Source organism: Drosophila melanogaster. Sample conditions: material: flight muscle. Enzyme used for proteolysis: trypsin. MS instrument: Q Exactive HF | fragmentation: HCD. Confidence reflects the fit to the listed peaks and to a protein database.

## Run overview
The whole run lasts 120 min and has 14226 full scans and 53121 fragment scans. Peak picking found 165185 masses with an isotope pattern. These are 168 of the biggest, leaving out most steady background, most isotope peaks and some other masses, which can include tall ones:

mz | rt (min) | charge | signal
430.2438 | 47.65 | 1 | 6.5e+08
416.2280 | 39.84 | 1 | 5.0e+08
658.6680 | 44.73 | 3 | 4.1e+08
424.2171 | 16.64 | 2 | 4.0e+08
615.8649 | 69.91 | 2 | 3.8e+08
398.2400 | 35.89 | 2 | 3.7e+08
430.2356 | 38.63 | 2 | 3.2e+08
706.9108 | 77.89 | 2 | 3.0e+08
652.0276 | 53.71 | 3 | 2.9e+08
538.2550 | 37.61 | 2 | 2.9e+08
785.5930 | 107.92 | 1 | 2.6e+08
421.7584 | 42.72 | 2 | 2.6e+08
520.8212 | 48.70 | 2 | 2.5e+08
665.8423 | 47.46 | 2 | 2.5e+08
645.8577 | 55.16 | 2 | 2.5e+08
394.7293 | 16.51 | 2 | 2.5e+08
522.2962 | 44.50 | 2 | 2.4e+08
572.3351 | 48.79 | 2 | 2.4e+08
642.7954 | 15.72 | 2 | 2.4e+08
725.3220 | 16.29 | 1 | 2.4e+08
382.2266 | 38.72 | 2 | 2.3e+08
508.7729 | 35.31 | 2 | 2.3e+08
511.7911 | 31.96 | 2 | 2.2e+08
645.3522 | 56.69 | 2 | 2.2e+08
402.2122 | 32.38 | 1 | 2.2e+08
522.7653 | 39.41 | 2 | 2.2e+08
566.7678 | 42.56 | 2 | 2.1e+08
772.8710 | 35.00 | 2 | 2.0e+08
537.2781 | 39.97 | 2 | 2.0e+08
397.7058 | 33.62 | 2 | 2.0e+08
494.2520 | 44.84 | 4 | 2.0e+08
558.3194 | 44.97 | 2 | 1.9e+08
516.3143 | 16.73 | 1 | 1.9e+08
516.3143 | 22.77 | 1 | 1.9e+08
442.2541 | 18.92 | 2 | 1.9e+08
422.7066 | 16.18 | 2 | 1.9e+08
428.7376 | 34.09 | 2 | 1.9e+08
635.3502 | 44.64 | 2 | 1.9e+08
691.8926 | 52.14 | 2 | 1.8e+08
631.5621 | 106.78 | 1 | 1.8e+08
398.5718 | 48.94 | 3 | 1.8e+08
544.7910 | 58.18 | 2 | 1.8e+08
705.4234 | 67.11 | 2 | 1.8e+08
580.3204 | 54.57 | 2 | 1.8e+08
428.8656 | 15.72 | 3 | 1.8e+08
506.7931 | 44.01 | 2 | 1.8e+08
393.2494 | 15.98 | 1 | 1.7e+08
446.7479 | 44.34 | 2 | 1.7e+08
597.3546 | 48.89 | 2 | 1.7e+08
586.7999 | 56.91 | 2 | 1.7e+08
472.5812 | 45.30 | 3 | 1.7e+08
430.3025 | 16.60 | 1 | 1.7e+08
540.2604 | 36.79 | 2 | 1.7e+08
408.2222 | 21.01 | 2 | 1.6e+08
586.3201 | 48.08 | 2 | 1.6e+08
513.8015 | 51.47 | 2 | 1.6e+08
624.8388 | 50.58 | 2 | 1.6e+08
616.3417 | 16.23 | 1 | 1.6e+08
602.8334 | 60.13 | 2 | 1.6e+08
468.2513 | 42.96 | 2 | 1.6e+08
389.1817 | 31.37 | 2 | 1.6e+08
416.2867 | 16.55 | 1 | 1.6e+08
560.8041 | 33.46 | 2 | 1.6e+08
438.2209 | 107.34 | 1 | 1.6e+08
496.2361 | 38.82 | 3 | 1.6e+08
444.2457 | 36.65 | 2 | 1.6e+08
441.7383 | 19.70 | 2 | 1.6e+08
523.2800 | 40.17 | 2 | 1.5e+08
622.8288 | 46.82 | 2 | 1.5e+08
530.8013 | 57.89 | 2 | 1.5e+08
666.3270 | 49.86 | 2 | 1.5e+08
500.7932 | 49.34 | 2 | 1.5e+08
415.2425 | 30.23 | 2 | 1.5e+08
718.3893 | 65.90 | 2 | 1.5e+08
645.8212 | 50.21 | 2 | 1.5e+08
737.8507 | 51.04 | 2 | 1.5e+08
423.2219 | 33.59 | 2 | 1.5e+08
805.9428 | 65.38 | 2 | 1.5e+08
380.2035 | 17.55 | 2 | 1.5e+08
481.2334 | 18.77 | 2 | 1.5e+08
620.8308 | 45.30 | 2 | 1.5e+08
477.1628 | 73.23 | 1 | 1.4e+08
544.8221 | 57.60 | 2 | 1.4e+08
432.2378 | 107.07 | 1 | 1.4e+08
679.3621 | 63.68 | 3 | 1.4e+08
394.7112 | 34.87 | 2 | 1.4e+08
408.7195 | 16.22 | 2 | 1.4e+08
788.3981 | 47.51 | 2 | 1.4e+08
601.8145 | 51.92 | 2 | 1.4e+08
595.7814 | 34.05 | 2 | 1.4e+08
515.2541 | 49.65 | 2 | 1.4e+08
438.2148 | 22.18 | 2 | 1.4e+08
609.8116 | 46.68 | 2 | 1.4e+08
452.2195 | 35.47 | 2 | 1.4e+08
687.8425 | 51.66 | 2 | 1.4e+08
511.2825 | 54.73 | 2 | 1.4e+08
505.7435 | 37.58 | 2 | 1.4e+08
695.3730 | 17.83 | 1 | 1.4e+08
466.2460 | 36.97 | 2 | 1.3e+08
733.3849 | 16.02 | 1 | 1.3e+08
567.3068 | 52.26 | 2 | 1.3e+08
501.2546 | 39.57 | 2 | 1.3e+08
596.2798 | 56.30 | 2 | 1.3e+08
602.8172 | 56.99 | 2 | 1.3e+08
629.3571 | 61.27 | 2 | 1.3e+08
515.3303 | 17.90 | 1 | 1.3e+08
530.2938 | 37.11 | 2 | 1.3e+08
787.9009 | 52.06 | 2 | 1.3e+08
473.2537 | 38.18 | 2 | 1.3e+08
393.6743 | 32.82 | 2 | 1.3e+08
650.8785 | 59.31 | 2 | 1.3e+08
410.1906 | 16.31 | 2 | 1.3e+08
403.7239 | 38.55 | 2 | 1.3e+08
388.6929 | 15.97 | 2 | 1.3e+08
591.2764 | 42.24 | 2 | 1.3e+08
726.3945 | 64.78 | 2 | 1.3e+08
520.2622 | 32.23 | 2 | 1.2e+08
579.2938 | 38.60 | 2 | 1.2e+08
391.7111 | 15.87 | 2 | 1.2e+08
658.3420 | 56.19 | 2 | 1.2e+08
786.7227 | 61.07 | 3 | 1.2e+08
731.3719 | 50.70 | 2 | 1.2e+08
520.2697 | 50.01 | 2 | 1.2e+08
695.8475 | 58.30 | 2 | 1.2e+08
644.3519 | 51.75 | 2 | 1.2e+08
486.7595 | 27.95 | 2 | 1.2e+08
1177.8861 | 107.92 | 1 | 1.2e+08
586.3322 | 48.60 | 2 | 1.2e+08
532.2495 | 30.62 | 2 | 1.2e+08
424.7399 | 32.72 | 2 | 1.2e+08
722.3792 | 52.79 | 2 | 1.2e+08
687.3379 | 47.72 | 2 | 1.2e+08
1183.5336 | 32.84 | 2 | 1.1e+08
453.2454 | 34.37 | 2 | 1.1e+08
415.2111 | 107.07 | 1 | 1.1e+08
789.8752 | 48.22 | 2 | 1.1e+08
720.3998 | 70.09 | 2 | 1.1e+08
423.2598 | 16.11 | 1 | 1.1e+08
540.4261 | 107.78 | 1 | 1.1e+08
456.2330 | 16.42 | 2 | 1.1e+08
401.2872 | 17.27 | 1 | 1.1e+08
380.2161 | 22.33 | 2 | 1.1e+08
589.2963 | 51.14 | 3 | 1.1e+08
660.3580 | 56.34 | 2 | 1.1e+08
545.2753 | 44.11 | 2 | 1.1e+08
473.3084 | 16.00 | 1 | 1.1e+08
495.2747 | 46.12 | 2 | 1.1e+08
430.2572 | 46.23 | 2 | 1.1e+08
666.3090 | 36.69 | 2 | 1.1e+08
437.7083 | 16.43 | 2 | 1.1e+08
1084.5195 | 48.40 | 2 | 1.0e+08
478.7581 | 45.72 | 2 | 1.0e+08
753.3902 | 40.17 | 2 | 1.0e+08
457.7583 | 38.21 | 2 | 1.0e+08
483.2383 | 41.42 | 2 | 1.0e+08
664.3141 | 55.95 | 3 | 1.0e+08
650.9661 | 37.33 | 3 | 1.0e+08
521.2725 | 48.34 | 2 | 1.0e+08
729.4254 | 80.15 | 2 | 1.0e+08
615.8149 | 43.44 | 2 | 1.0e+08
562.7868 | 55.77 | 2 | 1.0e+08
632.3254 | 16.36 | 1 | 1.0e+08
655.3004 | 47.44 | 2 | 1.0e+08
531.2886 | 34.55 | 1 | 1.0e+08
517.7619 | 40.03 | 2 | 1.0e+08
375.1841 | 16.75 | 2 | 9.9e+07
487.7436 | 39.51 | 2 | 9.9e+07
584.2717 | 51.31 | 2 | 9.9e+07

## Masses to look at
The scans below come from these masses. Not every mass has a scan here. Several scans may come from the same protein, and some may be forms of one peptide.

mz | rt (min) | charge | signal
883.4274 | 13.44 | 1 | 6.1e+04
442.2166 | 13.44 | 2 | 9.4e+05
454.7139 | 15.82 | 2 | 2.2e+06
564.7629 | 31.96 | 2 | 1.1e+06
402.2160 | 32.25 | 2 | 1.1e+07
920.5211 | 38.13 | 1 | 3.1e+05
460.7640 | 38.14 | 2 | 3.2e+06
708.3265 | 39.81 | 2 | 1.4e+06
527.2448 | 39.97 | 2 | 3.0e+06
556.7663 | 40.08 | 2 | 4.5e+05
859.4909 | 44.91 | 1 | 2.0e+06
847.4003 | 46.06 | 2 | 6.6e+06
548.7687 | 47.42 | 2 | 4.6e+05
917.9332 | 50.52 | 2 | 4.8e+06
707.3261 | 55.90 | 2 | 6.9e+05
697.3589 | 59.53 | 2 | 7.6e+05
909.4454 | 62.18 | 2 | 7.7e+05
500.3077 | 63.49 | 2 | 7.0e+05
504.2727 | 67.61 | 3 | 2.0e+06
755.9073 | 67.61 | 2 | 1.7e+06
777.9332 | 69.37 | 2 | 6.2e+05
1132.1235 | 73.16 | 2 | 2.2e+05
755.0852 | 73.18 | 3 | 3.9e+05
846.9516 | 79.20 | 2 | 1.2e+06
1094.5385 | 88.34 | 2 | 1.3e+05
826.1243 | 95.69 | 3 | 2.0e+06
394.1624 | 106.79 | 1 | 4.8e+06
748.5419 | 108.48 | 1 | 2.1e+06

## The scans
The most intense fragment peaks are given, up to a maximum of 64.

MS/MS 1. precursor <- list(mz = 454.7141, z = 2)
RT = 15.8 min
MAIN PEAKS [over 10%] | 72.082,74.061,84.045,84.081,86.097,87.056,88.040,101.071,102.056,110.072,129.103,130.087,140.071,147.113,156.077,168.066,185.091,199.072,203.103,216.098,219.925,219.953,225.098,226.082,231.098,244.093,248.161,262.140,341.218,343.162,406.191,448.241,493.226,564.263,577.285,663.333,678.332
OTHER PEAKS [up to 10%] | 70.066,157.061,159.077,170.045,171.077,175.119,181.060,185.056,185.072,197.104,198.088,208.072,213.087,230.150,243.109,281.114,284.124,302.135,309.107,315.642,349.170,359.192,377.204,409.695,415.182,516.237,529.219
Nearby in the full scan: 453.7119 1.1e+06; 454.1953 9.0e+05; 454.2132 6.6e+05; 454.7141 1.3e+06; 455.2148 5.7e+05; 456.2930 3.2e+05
Peak labels: y1 +K = 147.113; y2 +T = 248.161; y3 +E = 377.204; y4 +A = 448.241; y5 +E = 577.285; y6 +T = 678.332; b2 +TE = 231.098; y1-H2O = 129.103; y1-NH3 = 130.087; y2-H2O = 230.150; y3-H2O = 359.192; b2-H2O = 213.087; a1 = 74.061; a2 = 203.103; int. TEA-H2O = 284.124; int. TEA = 302.135; imm. E-H2O = 84.045; imm. K-NH3 = 84.081; imm. E = 102.056
Suggested sequence: TETEAETK
P(correct): 99%
Source protein: Uncharacterized protein, isoform C (Dmel\CG30122, E1JGL8)

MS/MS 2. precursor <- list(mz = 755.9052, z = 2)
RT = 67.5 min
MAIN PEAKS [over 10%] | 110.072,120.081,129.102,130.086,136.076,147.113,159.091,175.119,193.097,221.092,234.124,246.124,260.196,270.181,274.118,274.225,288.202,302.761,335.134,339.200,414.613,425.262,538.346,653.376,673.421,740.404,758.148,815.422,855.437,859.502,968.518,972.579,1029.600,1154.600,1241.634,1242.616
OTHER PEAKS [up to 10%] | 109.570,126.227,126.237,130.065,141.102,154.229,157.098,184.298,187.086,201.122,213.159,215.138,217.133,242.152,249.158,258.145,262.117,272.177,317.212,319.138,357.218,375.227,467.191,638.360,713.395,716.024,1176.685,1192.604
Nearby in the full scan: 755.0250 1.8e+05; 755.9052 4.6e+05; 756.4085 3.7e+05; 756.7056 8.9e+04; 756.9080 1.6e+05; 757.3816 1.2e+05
Peak labels: y1 +R = 175.119; y2 +L = 288.202; y3 +H = 425.262; y4 +L = 538.346; y5 +D = 653.376; y6 +S = 740.404; y7 +D = 855.437; y8 +L = 968.518; y9 +W = 1154.600; y10 +S = 1241.634; b2 +VG = 157.098; b3 +L = 270.181; b4 +S = 357.218; b4-H2O = 339.200; b6-H2O = 638.360; a2 = 129.102; int. LS = 201.122; int. SW-CO = 246.124; int. GLS = 258.145; int. SW = 274.118; imm. H = 110.072; imm. W = 159.091
Suggested sequence: VGLSWLDSDLHLR
P(correct): 99%
Source protein: Uncharacterized protein, isoform C (Dmel\CG30122, E1JGL8)

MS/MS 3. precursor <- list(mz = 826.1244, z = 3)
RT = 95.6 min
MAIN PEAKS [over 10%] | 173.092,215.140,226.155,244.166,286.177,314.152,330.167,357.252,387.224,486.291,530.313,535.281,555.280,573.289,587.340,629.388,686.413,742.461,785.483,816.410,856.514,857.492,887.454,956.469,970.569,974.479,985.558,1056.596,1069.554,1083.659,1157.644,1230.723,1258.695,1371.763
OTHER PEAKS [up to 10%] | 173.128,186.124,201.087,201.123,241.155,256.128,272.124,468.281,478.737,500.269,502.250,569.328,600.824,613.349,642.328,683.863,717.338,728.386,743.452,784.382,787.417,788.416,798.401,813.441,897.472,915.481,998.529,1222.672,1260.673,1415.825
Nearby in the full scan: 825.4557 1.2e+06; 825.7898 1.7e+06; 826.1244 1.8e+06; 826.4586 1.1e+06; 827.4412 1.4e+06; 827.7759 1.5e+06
Peak labels: none made
Suggested sequence: no reliable match

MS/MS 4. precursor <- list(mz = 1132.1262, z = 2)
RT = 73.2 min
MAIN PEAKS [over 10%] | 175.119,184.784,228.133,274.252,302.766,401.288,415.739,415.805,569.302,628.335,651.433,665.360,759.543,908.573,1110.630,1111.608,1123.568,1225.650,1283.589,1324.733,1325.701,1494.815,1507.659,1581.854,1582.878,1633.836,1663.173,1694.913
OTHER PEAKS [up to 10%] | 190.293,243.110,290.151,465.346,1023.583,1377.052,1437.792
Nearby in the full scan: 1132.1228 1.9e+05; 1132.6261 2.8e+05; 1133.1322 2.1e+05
Peak labels: y1 +R = 175.119; y3 +IL = 401.288; y5 +HI = 651.433; y8 +SGL = 908.573; y9 +D = 1023.583; y10 +S = 1110.630; y11 +D = 1225.650; y12 +V = 1324.733; y13 +I = 1437.792; y14 +G = 1494.815; y15 +S = 1581.854; y16 +L = 1694.913; b2 +LN = 228.133; b5 +VNQ = 569.302; b6-NH3 = 665.360; int. NQ = 243.110
Suggested sequence: LNVNQLSGIVDSDSGLHIILR
P(correct): 99%
Source protein: Putative peptidyl-prolyl cis-trans isomerase dodo (dod, P54353)

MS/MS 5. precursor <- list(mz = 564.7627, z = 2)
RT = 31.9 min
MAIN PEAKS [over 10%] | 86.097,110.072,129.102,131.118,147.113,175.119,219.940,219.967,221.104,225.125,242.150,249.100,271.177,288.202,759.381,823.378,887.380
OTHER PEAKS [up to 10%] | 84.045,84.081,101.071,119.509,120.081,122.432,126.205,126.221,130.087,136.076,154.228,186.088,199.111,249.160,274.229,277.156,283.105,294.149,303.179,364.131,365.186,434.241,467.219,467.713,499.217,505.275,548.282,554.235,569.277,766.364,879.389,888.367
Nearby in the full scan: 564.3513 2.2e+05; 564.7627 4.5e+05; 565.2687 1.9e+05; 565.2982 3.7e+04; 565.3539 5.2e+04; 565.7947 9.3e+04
Peak labels: y1 +K = 147.113; y2 +M(ox) = 294.149; y3 +A = 365.186; y5 +GF = 569.277; y8 +GNM(ox) = 887.380; b2 +IQ = 242.150; y1-H2O = 129.102; y1-NH3 = 130.087; y5-CH4SO = 505.275; y8-CH4SO = 823.378; b2-NH3 = 225.125; a3 = 271.177; imm. Q-NH3 = 84.045; imm. K-NH3 = 84.081; imm. L/I = 86.097; imm. Q = 101.071; imm. F = 120.081
Suggested sequence: IQGNM(ox)GFAM(ox)K
P(correct): 99%
Source protein: Sterol carrier protein 2 (ScpX, Q9VJ43)

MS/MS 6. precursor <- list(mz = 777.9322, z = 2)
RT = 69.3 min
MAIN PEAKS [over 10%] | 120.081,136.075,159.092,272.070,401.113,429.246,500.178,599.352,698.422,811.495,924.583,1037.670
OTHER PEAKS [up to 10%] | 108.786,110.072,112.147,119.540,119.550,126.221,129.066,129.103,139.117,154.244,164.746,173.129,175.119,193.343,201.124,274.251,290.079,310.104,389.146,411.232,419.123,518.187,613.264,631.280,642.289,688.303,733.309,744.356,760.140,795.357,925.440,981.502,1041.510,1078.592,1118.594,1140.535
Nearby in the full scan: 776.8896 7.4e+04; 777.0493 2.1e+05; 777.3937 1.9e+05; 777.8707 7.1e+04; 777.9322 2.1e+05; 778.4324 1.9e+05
Peak labels: y5 = 429.246; y7 +GL = 599.352; y8 +V = 698.422; y9 +L = 811.495; y10 +L = 924.583; y11 +I = 1037.670; b2 +EC(cam) = 290.079; b3 +E = 419.123; b4 +V = 518.187; b5 +I = 631.280; b6 +L = 744.356; y1-H2O = 129.103; b2-H2O = 272.070; b3-H2O = 401.113; b4-H2O = 500.178; b5-H2O = 613.264; int. GA = 129.066; int. C(cam)EV = 389.146
Suggested sequence: EC(cam)EVILLVGLPGAGK
P(correct): 99%
Source protein: Uncharacterized protein, isoform C (Dmel\CG30122, E1JGL8)

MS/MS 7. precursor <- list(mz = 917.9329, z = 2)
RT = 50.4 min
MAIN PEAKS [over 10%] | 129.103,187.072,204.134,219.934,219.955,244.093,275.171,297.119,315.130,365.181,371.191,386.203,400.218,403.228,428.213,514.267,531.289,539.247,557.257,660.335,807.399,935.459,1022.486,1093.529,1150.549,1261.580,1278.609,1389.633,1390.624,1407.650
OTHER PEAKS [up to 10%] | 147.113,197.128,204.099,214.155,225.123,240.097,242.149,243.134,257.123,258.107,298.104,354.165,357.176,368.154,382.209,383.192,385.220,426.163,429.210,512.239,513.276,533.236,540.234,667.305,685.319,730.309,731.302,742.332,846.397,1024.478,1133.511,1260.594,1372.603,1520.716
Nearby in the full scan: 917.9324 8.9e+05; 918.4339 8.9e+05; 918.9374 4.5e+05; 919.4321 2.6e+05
Peak labels: y1 +K = 147.113; y2 +G = 204.134; y3 +A = 275.171; y4 +Q = 403.228; y5 +Q = 531.289; y6 +E = 660.335; y7 +F = 807.399; y8 +Q = 935.459; y9 +S = 1022.486; y10 +A = 1093.529; y11 +G = 1150.549; y12 +Q = 1278.609; y13 +E = 1407.650; b2 +AD = 187.072; b3 +Q = 315.130; b4 +L = 428.213; b5 +E = 557.257; b6 +Q = 685.319; b7 +G = 742.332; y1-H2O = 129.103; y4-H2O = 385.220; y4-NH3 = 386.203; y5-NH3 = 514.267; y12-H2O = 1260.594; y12-NH3 = 1261.580; y13-H2O = 1389.633; y13-NH3 = 1390.624; b3-H2O = 297.119; b3-NH3 = 298.104; b5-H2O = 539.247; b5-NH3 = 540.234; b6-H2O = 667.305; a4 = 400.218; int. QL-CO = 214.155; int. LE-H2O = 225.123; int. EQ-H2O = 240.097; int. QL = 242.149; int. LE = 243.134; int. DQ = 244.093; int. QQ = 257.123; int. EQ = 258.107; int. DQL = 357.176; int. QLE = 371.191; int. QFEQ = 533.236
Suggested sequence: ADQLEQGASQFEQQAGK
P(correct): 99%
Source protein: Synaptobrevin (Syb, P18489)

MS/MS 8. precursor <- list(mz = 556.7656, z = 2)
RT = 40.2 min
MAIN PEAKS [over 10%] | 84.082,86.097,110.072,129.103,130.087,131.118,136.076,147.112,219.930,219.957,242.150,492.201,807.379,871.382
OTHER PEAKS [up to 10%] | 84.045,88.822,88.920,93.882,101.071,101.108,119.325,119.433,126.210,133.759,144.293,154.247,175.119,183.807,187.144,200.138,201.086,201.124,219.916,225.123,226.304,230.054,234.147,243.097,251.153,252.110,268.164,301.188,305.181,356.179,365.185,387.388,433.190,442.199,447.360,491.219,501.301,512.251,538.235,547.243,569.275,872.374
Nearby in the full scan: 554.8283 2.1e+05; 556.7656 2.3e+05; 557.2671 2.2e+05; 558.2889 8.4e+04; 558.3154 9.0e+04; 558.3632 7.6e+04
Compared with scan 5, the neutral mass is about 15.99 Da lighter. Recurring here: that scan's b2, y1, y3 and y5. Shifted by that mass: that scan's y8 to 871.382.
Peak labels: y1 +K = 147.112; y3 +AM(ox) = 365.185; y4 +F = 512.251; y5 +G = 569.275; y8 +GNM = 871.382; b2 +IQ = 242.150; y1-H2O = 129.103; y1-NH3 = 130.087; y3-CH4SO = 301.188; y8-CH4SO = 807.379; b2-NH3 = 225.123; imm. Q-NH3 = 84.045; imm. K-NH3 = 84.082; imm. L/I = 86.097; imm. Q = 101.071; imm. K = 101.108
Suggested sequence: IQGNMGFAM(ox)K
P(correct): 99%
Source protein: Sterol carrier protein 2 (ScpX, Q9VJ43)

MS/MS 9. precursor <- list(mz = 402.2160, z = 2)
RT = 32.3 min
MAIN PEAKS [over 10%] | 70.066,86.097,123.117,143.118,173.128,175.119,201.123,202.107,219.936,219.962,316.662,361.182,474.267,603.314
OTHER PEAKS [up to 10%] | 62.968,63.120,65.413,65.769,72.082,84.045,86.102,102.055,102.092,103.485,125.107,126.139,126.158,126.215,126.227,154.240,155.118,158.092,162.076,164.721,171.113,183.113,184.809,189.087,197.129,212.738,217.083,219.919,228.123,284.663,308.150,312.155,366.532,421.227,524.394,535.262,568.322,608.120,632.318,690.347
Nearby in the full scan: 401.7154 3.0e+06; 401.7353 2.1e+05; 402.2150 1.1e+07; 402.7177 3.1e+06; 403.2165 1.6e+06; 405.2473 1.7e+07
Peak labels: y1 +R = 175.119; y3 +GE = 361.182; y4 +L = 474.267; y5 +E = 603.314; y6 +S = 690.347; b2 +LS = 201.123; y1-NH3 = 158.092; b2-H2O = 183.113; b3-H2O = 312.155; a2 = 173.128; int. LG-CO = 143.118; int. LG = 171.113; int. SE-CO = 189.087; int. SE = 217.083; imm. E-H2O = 84.045; imm. L/I = 86.097; imm. E = 102.055
Suggested sequence: LSELGER
P(correct): 99%
Source protein: Synaptobrevin (Syb, P18489)

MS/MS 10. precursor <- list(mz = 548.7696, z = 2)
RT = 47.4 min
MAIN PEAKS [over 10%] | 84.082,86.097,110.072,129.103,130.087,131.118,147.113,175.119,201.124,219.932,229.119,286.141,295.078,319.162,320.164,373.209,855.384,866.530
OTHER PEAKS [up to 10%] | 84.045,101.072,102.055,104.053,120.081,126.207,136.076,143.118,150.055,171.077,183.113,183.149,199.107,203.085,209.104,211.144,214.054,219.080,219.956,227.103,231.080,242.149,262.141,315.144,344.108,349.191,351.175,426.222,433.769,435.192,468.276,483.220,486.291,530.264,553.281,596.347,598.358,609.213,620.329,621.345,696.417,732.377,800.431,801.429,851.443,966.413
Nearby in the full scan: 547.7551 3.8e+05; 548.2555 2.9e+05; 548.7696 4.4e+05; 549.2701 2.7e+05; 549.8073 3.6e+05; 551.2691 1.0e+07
Against scan 8, this peptide measures about 15.99 Da lighter. Recurring here: that scan's b2 and y1. Shifted by that mass: scan 8's y3 to 349.191, y5 to 553.281, y8 to 855.384.
Peak labels: y1 +K = 147.113; y3 +AM = 349.191; y5 +GF = 553.281; y8 +GNM = 855.384; b2 +IQ = 242.149; y1-H2O = 129.103; y1-NH3 = 130.087; y9-NH3 = 966.413; imm. Q-NH3 = 84.045; imm. K-NH3 = 84.082; imm. L/I = 86.097; imm. Q = 101.072; imm. M = 104.053; imm. F = 120.081
Suggested sequence: IQGNMGFAMK
P(correct): 85%
Source protein: Sterol carrier protein 2 (ScpX, Q9VJ43)
Probable second peptide in the scan: M(ox)M(ox)WQIPEK [z=2] - b2 = 295.078; y3 = 373.209; y4 = 486.291; b4 = 609.213; y6 = 800.431

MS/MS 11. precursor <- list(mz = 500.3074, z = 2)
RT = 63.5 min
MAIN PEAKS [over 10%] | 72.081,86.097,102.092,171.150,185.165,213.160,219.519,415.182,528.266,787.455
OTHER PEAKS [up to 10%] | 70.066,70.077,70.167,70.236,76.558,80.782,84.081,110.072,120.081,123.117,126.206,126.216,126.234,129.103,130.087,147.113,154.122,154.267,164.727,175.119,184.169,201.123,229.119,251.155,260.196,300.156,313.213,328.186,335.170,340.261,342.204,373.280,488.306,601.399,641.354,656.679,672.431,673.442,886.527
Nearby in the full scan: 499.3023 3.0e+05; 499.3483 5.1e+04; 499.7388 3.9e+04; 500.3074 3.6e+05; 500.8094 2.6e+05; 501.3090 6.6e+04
Peak labels: y1 +K = 147.113; y2 +L = 260.196; y3 +L = 373.280; y4 +D = 488.306; y5 +I = 601.399; y6 +A = 672.431; y7 +D = 787.455; y8 +V = 886.527; b2 +LV = 213.160; b3 +D = 328.186; y1-H2O = 129.103; y1-NH3 = 130.087; a2 = 185.165; int. ID-CO = 201.123; int. ID = 229.119; int. DAI = 300.156; int. IDL = 342.204; int. DAID = 415.182; imm. V = 72.081; imm. K-NH3 = 84.081; imm. L/I = 86.097
Suggested sequence: LVDAIDLLK
P(correct): 99%
Source protein: SET and MYND domain containing, arthropod-specific, member 3, isoform C (SmydA-3, M9NCT1)

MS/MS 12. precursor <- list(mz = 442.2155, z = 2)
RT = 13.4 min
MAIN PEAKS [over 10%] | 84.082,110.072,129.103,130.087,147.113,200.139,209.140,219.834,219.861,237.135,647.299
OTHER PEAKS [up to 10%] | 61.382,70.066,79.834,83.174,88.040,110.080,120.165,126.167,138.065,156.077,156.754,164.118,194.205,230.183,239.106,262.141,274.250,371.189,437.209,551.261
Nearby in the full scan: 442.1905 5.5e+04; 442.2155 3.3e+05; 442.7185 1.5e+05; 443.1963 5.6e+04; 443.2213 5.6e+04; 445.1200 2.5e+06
Peak labels: y1 +K = 147.113; y2 +D = 262.141; y6 = 647.299; b2 +HV = 237.135; b4 +AE = 437.209; b5 +N = 551.261; y1-H2O = 129.103; y1-NH3 = 130.087; a2 = 209.140; imm. K-NH3 = 84.082; imm. D = 88.040; imm. H = 110.072
Suggested sequence: HVAENADK
P(correct): 99%
Source protein: Uncharacterized protein, isoform C (Dmel\CG30122, E1JGL8)

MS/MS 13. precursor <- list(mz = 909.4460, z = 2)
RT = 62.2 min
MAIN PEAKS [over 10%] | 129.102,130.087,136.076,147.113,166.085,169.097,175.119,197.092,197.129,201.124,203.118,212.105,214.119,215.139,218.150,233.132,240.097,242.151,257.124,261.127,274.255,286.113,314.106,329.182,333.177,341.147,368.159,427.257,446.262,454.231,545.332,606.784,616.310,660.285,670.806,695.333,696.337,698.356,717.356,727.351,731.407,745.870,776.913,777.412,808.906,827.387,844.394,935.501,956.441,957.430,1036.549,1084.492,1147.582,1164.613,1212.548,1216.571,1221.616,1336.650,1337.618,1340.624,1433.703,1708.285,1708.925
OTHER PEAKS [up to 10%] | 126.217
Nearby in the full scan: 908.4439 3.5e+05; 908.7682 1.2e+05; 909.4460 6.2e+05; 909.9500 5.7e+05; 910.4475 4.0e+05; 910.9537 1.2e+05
Peak labels: y1 +K = 147.113; y2 +A = 218.150; y3 +D = 333.177; y4 +I = 446.262; y5 +V = 545.332; y6 +W = 731.407; y8 +GF = 935.501; y9 +T = 1036.549; y10 +Q = 1164.613; y11 +G = 1221.616; y12 +N(deam) = 1336.650; y13 +P = 1433.703; y13²⁺ = 717.356; y14²⁺ +G = 745.870; b2 +VN = 214.119; y1-H2O = 129.102; y1-NH3 = 130.087; y2-NH3 = 201.124; y10-NH3 = 1147.582; b2-NH3 = 197.092; b4-NH3 = 368.159; int. NNG = 286.113
Suggested sequence: VNNGPN(deam)GQTGFWVIDAK
P(correct): 99%
Source protein: Sterol carrier protein 2 (ScpX, Q9VJ43)

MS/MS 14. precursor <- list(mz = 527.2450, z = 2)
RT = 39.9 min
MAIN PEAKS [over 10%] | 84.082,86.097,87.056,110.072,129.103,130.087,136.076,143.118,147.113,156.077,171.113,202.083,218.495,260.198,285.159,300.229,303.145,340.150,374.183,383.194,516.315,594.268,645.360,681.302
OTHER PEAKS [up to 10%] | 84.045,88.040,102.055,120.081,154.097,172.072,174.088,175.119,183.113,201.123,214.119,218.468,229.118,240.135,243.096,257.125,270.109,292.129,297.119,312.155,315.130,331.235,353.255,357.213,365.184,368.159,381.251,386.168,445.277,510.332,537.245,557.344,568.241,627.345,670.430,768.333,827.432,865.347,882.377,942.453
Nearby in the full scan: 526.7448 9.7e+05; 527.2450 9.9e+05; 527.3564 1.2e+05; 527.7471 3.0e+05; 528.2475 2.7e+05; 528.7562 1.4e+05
Peak labels: none made
Suggested sequence: none found

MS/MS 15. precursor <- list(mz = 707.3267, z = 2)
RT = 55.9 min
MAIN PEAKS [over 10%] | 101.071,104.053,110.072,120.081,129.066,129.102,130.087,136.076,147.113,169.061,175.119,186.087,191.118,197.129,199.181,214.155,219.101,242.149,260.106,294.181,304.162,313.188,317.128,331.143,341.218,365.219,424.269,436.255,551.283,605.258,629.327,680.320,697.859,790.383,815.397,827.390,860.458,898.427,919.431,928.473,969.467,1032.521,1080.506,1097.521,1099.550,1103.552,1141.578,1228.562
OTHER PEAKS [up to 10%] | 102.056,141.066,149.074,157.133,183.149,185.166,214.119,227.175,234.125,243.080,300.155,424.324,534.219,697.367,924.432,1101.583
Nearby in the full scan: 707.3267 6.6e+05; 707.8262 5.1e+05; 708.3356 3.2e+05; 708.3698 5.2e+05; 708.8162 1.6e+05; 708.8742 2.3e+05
Peak labels: y1 +K = 147.113; y2 +F = 294.181; y3 +A = 365.219; y4 +A = 436.255; y5 +D = 551.283; y6 +E = 680.320; y7 +F = 827.390; y8 +A = 898.427; y9 +A = 969.467; y10 +Q = 1097.521; y11 +M = 1228.562; b2 +GQ = 186.087; b3 +M = 317.128; y1-H2O = 129.102; y1-NH3 = 130.087; y10-NH3 = 1080.506; b2-NH3 = 169.061; int. QM = 260.106; int. MQA = 331.143; imm. Q = 101.071; imm. E = 102.056; imm. M = 104.053; imm. F = 120.081
Suggested sequence: GQMQAAFEDAAFK
P(correct): 99%
Source protein: Putative peptidyl-prolyl cis-trans isomerase dodo (dod, P54353)

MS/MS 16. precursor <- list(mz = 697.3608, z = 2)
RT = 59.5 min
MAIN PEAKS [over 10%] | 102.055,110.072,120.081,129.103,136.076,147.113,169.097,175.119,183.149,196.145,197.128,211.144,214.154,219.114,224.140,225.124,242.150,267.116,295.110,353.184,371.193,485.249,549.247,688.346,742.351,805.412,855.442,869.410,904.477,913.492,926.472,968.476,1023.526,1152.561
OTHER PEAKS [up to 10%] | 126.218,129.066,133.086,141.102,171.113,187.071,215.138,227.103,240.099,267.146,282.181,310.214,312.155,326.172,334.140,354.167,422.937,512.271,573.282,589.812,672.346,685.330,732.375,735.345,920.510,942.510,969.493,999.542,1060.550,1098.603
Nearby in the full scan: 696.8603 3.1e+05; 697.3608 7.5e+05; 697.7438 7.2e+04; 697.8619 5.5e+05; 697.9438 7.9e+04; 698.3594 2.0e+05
Peak labels: y1 +R = 175.119; y3 +YF = 485.249; y5 +AE = 685.330; y6 +G = 742.351; y7 +L = 855.442; y8 +A = 926.472; y9 +P = 1023.526; y9²⁺ = 512.271; y10 +E = 1152.561; b2 +QL = 242.150; b3 +E = 371.193; b2-H2O = 224.140; b2-NH3 = 225.124; b3-H2O = 353.184; b3-NH3 = 354.167; a2 = 214.154; int. GA = 129.066; int. PA-CO = 141.102; int. PA = 169.097; int. LG = 171.113; int. EP = 227.103; int. PAL = 282.181; imm. E = 102.055; imm. F = 120.081; imm. Y = 136.076
Suggested sequence: QLEPALGAEYFR
P(correct): 99%
Source protein: CG9893 protein (CG9893, A0AQB7)

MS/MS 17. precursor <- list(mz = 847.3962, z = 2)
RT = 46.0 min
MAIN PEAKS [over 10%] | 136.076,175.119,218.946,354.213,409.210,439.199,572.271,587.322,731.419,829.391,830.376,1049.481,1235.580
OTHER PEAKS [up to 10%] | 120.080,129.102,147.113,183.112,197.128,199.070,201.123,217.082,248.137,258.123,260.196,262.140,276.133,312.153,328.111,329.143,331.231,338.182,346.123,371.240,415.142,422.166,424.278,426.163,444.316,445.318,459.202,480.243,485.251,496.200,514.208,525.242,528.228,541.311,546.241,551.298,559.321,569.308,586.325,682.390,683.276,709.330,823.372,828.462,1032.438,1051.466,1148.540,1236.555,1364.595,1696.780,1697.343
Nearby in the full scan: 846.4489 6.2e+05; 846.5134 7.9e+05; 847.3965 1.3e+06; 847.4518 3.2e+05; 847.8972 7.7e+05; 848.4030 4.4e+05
Peak labels: y1 +R = 175.119; y3 +YF = 485.251; y5 +SH = 709.330; y6 +N = 823.372; y8 +PE = 1049.481; y8²⁺ = 525.242; y9 +V = 1148.540; y10 +S = 1235.580; b2 +LS = 201.123; b4 +EE = 459.202; b5 +S = 546.241; y8-NH3 = 1032.438; b2-H2O = 183.112; b3-H2O = 312.153; b5-H2O = 528.228; int. SEE-H2O = 328.111; int. SEE = 346.123; imm. F = 120.080; imm. Y = 136.076
Suggested sequence: LSEESVPENSHYFR
P(correct): 99%
Source protein: Uncharacterized protein, isoform C (Dmel\CG30122, E1JGL8)

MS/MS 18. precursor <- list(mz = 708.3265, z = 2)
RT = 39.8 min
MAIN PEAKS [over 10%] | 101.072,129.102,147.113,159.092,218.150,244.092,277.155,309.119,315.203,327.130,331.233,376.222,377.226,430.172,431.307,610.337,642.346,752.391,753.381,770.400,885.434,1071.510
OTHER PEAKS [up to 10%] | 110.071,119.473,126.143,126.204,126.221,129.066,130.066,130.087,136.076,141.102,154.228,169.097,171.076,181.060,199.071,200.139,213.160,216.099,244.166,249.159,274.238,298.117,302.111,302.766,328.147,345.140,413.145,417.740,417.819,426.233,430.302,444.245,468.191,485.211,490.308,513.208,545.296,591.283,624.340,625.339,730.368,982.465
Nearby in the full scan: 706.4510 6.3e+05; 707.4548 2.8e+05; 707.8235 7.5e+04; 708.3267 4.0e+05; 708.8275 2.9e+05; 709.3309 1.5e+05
Peak labels: y1 +K = 147.113; y2 +A = 218.150; y3 +P = 315.203; y4 +E = 444.245; y5 +T = 545.296; y6 +P = 642.346; y7 +Q = 770.400; y8 +D = 885.434; y9 +W = 1071.510; b3 +ESQ = 345.140; y1-H2O = 129.102; y1-NH3 = 130.087; y2-H2O = 200.139; y4-H2O = 426.233; y6-H2O = 624.340; y7-H2O = 752.391; y7-NH3 = 753.381; y10-H2O²⁺ = 591.283; b2-H2O = 199.071; b3-H2O = 327.130; b4-H2O = 513.208; int. PA-CO = 141.102; int. PA = 169.097; int. SQ = 216.099; int. DQ = 244.092; int. WD = 302.111; int. QWD = 430.172; imm. Q = 101.072; imm. W = 159.092
Suggested sequence: ESQWDQPTEPAK
P(correct): 99%
Source protein: Putative peptidyl-prolyl cis-trans isomerase dodo (dod, P54353)

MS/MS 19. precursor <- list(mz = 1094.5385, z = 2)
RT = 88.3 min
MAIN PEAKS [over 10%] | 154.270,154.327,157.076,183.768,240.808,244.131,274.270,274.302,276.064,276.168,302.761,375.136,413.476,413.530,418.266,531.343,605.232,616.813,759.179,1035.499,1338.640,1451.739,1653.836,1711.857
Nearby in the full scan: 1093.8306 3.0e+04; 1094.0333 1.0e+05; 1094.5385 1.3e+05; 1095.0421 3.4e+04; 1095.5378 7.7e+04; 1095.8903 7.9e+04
Peak labels: y4 = 418.266; y5 +L = 531.343; y12 = 1338.640; y13 +I = 1451.739; y15 +FI = 1711.857; b2 +C(cam)D = 276.064; b3 +V = 375.136; b5-H2O = 605.232
Suggested sequence: C(cam)DVTFIISDDDVFELLTGK at M+1
P(correct): 90%
Source protein: Sterol carrier protein 2 (ScpX, Q9VJ43)

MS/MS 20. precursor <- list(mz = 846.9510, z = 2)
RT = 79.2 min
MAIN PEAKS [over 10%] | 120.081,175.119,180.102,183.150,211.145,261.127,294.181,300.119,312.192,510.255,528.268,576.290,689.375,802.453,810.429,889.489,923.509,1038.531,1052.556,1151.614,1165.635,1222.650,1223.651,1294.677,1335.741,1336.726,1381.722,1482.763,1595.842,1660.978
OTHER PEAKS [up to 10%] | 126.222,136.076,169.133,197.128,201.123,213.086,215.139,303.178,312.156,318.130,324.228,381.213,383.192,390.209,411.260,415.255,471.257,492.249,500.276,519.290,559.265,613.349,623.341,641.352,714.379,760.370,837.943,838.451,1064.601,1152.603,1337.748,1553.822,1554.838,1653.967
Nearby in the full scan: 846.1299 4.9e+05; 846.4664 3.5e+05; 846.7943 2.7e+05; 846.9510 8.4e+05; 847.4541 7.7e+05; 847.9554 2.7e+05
Peak labels: y1 +R = 175.119; y3 +GA = 303.178; y4 +S = 390.209; y5 +W = 576.290; y6 +I = 689.375; y7 +L = 802.453; y8 +S = 889.489; y9 +Y = 1052.556; y10 +I = 1165.635; y11 +E = 1294.677; y12 +S = 1381.722; y13 +T = 1482.763; y14 +L = 1595.842; b2 +PL = 211.145; b3 +T = 312.192; b5 +SE = 528.268; b6 +I = 641.352; y5-NH3 = 559.265; b3-H2O = 294.181; b4-H2O = 381.213; b5-H2O = 510.255; b6-H2O = 623.341; a2 = 183.150; a5 = 500.276; p-H2O²⁺ = 837.943; int. LT-H2O = 197.128; int. SL = 201.123; int. LT = 215.139; int. TSE-H2O = 300.119; int. TSE = 318.130; imm. Y = 136.076; p-H2O²⁺ iso1 = 838.451
Suggested sequence: PLTSEIYSLIWSGAR
P(correct): 99%
Source protein: Uncharacterized protein, isoform C (Dmel\CG30122, E1JGL8)

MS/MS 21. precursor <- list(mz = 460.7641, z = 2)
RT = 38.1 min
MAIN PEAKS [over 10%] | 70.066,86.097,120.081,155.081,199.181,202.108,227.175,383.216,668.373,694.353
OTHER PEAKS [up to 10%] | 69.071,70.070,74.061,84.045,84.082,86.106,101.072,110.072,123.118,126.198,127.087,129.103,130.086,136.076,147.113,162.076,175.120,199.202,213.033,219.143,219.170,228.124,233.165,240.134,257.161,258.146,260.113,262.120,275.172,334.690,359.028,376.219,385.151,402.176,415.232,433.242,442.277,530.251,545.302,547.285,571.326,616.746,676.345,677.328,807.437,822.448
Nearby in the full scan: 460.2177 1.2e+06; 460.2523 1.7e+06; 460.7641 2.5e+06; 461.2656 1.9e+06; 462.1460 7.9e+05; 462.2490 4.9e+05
Peak labels: y1 +K = 147.113; y2 +Q = 275.172; y3 +T = 376.219; y4 +G = 433.242; y5 +N = 547.285; y6 +F = 694.353; y7 +I = 807.437; b2 +II = 227.175; y1-H2O = 129.103; y1-NH3 = 130.086; y2-H2O = 257.161; y2-NH3 = 258.146; y4-H2O = 415.232; y6-H2O = 676.345; y6-NH3 = 677.328; a2 = 199.181; int. FN = 262.120; imm. T = 74.061; imm. Q-NH3 = 84.045; imm. K-NH3 = 84.082; imm. L/I = 86.097; imm. Q = 101.072; imm. F = 120.081
Suggested sequence: IIFNGTQK
P(correct): 99%
Source protein: Sterol carrier protein 2 (ScpX, Q9VJ43)

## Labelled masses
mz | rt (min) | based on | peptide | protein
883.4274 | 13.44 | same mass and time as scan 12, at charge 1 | HVAENADK | Uncharacterized protein, isoform C (E1JGL8)
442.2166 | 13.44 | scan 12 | HVAENADK | Uncharacterized protein, isoform C (E1JGL8)
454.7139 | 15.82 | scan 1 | TETEAETK | Uncharacterized protein, isoform C (E1JGL8)
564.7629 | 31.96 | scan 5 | IQGNM(ox)GFAM(ox)K | ScpX
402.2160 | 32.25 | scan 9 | LSELGER | Syb
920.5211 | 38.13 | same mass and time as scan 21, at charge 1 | IIFNGTQK | ScpX
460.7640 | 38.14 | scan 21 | IIFNGTQK | ScpX
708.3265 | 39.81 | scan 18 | ESQWDQPTEPAK | dod
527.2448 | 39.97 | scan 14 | not assigned | -
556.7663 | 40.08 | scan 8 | IQGNMGFAM(ox)K | ScpX
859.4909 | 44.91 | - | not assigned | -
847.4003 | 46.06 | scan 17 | LSEESVPENSHYFR | Uncharacterized protein, isoform C (E1JGL8)
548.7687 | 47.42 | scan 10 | IQGNMGFAMK | ScpX
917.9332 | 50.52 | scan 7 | ADQLEQGASQFEQQAGK | Syb
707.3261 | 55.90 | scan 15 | GQMQAAFEDAAFK | dod
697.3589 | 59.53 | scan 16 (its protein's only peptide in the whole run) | QLEPALGAEYFR | CG9893 protein (A0AQB7) (rests on one peptide)
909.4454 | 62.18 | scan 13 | VNNGPN(deam)GQTGFWVIDAK | ScpX
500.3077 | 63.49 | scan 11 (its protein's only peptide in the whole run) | LVDAIDLLK | SmydA-3 (rests on one peptide)
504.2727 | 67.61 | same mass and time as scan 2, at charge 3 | VGLSWLDSDLHLR | Uncharacterized protein, isoform C (E1JGL8)
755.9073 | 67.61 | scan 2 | VGLSWLDSDLHLR | Uncharacterized protein, isoform C (E1JGL8)
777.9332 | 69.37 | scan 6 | EC(cam)EVILLVGLPGAGK | Uncharacterized protein, isoform C (E1JGL8)
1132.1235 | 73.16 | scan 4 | LNVNQLSGIVDSDSGLHIILR | dod
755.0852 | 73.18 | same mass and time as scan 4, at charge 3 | LNVNQLSGIVDSDSGLHIILR | dod
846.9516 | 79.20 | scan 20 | PLTSEIYSLIWSGAR | Uncharacterized protein, isoform C (E1JGL8)
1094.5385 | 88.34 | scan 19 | C(cam)DVTFIISDDDVFELLTGK at M+1 | ScpX
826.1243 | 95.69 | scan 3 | not assigned | -
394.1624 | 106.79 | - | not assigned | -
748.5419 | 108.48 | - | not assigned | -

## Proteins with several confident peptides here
- Scans 1, 2, 6, 12, 17 and 20: 6 peptides of Uncharacterized protein, isoform C (Dmel\CG30122, E1JGL8). These scans cover residues 300-312, 323-337, 353-366, 561-568, 706-720 and 727-734 of its 1272 residues.
- Scans 4, 15 and 18: 3 peptides of Putative peptidyl-prolyl cis-trans isomerase dodo (dod, P54353). These scans cover residues 31-42 and 131-164 of its 166 residues.
- Scans 5, 8, 10, 13, 19 and 21: 4 peptides of Sterol carrier protein 2 (ScpX, Q9VJ43). These scans cover residues 454-470, 476-502 and 516-525 of its 544 residues.
- Scans 7 and 9: 2 peptides of Synaptobrevin (Syb, P18489). These scans cover residues 76-99 of its 152 residues.